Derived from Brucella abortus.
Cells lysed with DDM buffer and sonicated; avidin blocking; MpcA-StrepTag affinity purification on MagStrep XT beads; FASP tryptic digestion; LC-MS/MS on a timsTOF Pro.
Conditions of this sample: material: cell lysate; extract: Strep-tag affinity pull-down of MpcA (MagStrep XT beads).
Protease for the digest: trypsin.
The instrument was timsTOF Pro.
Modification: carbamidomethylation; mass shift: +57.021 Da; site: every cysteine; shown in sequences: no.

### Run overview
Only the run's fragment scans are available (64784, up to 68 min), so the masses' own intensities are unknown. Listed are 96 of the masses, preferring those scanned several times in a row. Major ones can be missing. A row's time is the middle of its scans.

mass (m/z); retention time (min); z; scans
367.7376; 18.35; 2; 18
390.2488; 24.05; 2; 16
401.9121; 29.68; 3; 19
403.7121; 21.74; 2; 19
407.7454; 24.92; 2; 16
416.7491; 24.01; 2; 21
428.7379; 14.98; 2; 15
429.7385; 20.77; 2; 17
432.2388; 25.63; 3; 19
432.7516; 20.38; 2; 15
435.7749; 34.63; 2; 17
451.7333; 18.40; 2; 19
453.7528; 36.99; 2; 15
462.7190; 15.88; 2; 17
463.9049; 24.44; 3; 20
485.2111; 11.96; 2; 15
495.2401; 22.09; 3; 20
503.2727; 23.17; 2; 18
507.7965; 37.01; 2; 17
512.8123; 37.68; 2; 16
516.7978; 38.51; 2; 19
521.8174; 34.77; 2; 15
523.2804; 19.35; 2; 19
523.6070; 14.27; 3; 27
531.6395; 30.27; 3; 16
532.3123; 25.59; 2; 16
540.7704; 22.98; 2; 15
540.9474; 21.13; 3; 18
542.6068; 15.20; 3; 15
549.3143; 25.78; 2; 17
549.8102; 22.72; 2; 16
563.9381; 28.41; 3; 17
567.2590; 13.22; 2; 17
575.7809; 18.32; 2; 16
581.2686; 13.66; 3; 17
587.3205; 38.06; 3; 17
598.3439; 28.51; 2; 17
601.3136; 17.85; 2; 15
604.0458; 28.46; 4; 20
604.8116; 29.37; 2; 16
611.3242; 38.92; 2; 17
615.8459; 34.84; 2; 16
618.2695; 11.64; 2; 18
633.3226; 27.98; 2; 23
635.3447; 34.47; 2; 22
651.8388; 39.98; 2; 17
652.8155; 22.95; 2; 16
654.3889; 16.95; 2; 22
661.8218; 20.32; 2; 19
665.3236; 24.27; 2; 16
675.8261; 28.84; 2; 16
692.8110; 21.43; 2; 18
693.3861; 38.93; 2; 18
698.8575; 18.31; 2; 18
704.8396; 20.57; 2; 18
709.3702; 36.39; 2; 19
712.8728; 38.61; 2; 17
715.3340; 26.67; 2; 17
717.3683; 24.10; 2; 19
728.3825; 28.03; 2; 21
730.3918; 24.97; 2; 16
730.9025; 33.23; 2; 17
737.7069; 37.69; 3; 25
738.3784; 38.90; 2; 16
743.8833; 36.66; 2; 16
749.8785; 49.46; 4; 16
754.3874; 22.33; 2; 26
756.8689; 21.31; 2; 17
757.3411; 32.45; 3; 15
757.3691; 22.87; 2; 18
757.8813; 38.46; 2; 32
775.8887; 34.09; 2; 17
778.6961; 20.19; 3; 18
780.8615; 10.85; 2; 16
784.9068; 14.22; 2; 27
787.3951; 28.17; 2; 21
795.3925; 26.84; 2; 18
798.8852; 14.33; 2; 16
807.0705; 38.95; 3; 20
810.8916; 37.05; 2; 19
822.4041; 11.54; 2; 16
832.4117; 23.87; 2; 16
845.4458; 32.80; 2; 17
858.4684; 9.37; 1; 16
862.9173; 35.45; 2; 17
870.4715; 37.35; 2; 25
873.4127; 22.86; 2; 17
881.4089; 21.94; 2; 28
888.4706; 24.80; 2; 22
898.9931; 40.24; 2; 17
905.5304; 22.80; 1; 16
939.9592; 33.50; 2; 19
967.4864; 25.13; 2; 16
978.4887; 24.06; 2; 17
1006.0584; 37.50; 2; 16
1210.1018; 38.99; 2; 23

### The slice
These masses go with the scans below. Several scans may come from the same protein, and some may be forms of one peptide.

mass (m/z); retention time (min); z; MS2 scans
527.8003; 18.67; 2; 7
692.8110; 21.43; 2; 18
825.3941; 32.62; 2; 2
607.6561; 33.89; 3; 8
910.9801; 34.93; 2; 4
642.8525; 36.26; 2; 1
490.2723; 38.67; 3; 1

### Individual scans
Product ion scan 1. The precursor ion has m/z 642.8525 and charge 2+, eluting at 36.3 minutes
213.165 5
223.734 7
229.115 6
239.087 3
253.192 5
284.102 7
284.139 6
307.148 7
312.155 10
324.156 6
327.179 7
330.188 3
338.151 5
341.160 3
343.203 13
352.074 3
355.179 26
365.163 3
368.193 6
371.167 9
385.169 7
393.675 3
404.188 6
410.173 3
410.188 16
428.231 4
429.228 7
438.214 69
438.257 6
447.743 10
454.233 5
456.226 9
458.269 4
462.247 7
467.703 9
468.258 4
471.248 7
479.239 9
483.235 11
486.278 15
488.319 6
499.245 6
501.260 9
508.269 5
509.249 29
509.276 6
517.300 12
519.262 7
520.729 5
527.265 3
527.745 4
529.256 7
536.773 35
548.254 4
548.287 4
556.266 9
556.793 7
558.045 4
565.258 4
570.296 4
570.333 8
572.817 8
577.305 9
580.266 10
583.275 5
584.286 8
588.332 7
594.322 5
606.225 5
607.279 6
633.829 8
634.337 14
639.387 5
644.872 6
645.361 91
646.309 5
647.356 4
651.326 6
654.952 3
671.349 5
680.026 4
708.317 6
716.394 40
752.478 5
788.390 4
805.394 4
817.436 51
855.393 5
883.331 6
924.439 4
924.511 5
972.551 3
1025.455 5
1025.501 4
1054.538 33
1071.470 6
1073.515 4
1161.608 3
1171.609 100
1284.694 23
Peptide: no reliable match

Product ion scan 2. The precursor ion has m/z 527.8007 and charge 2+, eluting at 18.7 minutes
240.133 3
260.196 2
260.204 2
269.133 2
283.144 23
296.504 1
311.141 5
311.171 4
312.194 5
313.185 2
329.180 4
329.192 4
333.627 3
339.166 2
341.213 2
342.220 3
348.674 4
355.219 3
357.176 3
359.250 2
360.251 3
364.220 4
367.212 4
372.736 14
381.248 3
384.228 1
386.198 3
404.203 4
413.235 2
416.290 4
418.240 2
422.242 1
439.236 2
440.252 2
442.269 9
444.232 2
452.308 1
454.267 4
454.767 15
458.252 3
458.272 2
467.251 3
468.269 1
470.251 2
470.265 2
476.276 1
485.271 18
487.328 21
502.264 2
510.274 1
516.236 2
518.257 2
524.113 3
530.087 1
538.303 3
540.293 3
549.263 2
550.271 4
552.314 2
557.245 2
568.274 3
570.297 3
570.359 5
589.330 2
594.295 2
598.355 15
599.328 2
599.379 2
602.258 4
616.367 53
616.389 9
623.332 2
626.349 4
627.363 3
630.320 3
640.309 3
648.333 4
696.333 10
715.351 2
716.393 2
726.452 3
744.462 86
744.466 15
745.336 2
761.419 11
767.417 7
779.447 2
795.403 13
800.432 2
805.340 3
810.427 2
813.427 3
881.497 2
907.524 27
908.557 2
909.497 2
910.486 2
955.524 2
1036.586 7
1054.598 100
Peptide: FYKEAGVLK
Estimated confidence: high
Other candidates: none found
Protein: 31 kDa immunogenic protein (bcsP31, P0A3T3)
Annotated peaks: 1054.598: p | 744.462: y7 | 616.367: y6 | 907.524: y8 | 283.144: a2 | 487.328: y5 | 598.355: y6-H2O | 372.736: y7(2+) | 795.403: b7 | 696.333: b6 | 311.141: b2 | 416.290: y4 | 454.267: y8(2+) | 311.171: internal KEA-H2O | 364.220: y7-NH3(2+) | 550.271: b4-H2O | 329.180: internal KEA | 348.674: b6(2+) | 568.274: b4 | 726.452: y7-H2O | 357.176: internal EAGV | 260.196: y2 | 599.328: y6-NH3 | 439.236: b3

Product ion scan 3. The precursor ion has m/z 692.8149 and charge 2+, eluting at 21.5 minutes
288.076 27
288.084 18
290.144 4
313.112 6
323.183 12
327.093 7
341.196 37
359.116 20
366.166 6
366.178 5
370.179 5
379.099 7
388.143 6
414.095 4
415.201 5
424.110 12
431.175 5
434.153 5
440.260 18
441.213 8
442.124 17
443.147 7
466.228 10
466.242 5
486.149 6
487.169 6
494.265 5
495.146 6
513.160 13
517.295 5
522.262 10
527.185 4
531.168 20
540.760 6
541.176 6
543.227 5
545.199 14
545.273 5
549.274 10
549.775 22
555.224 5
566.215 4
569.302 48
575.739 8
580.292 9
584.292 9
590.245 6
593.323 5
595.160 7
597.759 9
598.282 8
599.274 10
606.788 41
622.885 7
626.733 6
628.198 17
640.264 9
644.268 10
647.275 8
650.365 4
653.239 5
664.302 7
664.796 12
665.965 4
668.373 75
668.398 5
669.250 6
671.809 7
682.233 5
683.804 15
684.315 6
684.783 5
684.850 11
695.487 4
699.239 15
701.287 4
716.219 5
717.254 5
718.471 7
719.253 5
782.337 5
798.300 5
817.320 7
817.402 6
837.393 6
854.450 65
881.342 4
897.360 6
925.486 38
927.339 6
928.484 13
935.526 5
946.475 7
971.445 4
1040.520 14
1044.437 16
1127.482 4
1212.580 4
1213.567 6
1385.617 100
Peptide: no reliable match

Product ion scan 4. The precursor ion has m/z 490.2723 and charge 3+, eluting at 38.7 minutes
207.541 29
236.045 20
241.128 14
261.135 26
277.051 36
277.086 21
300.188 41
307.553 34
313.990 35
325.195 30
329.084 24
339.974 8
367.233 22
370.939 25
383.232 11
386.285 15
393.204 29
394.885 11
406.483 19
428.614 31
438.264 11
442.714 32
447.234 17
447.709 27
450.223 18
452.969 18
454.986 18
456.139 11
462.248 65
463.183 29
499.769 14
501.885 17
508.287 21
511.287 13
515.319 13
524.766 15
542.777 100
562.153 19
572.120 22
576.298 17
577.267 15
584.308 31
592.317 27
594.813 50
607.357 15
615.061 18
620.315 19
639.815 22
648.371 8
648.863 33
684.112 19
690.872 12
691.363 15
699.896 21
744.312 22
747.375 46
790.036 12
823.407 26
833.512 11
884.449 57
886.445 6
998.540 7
Peptide: ATLVSLHGIDWTR
Estimated confidence: high
Other candidates: none found
Protein: Probable farnesyl diphosphate synthase (ispA, Q57BA6)
Annotated peaks: 542.777: y9(2+) | 462.248: y3 | 884.449: y7 | 747.375: y6 | 648.863: y11(2+) | 442.714: y7(2+) | 592.317: y10(2+) | 367.233: b4-H2O | 577.267: y4 | 690.872: y12-NH3(2+)

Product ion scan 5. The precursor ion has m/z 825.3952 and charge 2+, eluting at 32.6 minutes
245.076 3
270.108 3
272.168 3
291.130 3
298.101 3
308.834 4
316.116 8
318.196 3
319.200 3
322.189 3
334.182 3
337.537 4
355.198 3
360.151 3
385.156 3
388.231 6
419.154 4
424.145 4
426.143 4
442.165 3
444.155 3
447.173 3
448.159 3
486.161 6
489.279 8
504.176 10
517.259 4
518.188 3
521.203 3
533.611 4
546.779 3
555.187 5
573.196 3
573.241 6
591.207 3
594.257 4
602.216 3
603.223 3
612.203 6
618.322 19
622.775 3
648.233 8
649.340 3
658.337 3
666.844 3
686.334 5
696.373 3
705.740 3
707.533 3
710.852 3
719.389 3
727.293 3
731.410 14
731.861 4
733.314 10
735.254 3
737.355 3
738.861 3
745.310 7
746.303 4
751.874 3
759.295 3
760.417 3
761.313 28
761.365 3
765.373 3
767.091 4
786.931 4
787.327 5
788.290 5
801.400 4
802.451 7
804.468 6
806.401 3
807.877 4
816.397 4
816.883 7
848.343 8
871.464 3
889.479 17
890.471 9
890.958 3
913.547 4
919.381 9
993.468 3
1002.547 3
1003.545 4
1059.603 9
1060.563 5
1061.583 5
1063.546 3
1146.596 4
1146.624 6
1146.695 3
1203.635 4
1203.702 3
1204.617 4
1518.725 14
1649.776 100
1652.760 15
Peptide: unassigned

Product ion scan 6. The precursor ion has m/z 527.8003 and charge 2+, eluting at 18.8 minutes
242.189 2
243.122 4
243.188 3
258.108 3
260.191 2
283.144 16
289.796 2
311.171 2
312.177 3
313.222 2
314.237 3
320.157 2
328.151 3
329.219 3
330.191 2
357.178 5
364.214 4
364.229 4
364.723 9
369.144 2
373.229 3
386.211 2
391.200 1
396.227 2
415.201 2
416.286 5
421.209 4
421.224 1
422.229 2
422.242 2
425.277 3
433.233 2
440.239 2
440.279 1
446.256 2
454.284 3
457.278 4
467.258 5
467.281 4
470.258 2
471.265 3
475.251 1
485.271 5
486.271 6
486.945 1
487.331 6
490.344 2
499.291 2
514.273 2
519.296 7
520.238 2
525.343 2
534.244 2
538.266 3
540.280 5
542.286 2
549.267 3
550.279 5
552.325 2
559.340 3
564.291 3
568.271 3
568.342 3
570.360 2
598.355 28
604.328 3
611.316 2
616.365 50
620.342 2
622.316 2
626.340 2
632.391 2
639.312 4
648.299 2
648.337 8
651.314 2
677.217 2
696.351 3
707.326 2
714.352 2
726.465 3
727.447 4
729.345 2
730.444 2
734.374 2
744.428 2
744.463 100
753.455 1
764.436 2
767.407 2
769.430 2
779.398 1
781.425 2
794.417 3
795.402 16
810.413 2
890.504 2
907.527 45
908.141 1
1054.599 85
Same precursor as scan 2 and at about the same time. Recurring here: scan 2's b4, b7, y4, y5, y6, y7 and y8.
Peptide: FYKEAGVLK
Estimated confidence: high
Other candidates: none found
Protein: 31 kDa immunogenic protein (bcsP31, P0A3T3)
Annotated peaks: 744.463: y7 | 1054.599: p | 616.365: y6 | 907.527: y8 | 598.355: y6-H2O | 795.402: b7 | 283.144: a2 | 519.296: p-NH3(2+) | 487.331: y5 | 416.286: y4 | 540.280: a4 | 357.178: internal EAGV | 421.209: internal YKE | 639.312: b5 | 727.447: y7-NH3 | 726.465: y7-H2O | 258.108: internal EAG | 568.271: b4 | 320.157: b5(2+) | 767.407: a7 | 611.316: a5 | 890.504: y8-NH3 | 421.224: b3-H2O

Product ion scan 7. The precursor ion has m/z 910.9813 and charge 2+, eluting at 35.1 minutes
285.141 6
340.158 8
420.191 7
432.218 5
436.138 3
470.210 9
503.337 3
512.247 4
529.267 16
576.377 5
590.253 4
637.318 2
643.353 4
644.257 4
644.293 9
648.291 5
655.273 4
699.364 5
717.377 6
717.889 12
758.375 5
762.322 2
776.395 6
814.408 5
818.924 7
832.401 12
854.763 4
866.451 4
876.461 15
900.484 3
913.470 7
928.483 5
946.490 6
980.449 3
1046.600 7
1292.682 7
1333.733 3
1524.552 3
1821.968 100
Peptide: LDSATSSLGIPLHPGAER
Estimated confidence: fairly high
Other candidates: none found
Protein: 31 kDa immunogenic protein (bcsP31, P0A3T3)
Annotated peaks: 529.267: y5 | 876.461: y8 | 832.401: b9 | 717.889: y14(2+) | 644.293: b7-H2O | 1292.682: b13 | 432.218: y4 | 814.408: b9-H2O | 512.247: y5-NH3 | 1333.733: y13

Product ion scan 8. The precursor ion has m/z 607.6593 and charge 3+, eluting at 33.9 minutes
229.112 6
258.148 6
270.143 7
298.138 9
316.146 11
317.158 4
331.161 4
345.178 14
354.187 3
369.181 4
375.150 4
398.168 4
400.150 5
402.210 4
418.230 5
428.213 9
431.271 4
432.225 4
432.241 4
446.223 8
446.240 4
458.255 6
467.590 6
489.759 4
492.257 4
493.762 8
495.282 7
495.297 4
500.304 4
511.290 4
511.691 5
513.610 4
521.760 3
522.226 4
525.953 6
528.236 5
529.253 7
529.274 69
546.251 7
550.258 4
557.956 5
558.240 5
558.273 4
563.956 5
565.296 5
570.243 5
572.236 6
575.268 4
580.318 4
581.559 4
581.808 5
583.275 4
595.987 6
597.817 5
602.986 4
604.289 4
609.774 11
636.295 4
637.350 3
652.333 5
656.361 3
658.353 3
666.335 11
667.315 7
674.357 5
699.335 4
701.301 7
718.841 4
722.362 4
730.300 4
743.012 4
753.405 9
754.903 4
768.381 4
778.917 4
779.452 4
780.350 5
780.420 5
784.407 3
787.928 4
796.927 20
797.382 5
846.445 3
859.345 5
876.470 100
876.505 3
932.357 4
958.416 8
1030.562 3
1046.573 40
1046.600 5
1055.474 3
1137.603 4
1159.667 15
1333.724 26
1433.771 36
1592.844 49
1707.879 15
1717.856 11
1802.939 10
The same neutral mass as scan 7, at another charge. Shared peaks include that scan's y4, y5, y8 and y13.
Peptide: LDSATSSLGIPLHPGAER
Estimated confidence: high
Other candidates: none found
Protein: 31 kDa immunogenic protein (bcsP31, P0A3T3)
Annotated peaks: 876.470: y8 | 529.274: y5 | 1592.844: y16 | 1046.573: y10 | 1333.724: y13 | 796.927: y16(2+) | 1707.879: y17 | 1159.667: y11 | 345.178: internal SSLG | 666.335: y6 | 316.146: b3 | 298.138: b3-H2O | 753.405: y15(2+) | 495.282: y9(2+) | 258.148: internal SLG | 369.181: b4-H2O | 1137.603: b12-H2O | 375.150: internal DSAT | 787.928: y16-H2O(2+) | 575.268: b6 | 432.225: y4 | 658.353: y13-H2O(2+)

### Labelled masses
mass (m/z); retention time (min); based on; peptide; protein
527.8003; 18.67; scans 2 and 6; FYKEAGVLK; bcsP31
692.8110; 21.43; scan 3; no label; -
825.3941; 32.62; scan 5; no label; -
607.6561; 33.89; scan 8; LDSATSSLGIPLHPGAER; bcsP31
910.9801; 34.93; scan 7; LDSATSSLGIPLHPGAER; bcsP31
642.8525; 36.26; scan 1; no label; -
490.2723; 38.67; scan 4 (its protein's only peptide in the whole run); ATLVSLHGIDWTR; ispA (rests on one peptide)

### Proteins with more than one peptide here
- Scans 2, 6, 7 and 8: 2 peptides of 31 kDa immunogenic protein (bcsP31, P0A3T3). These scans cover residues 303-329 of its 329 residues.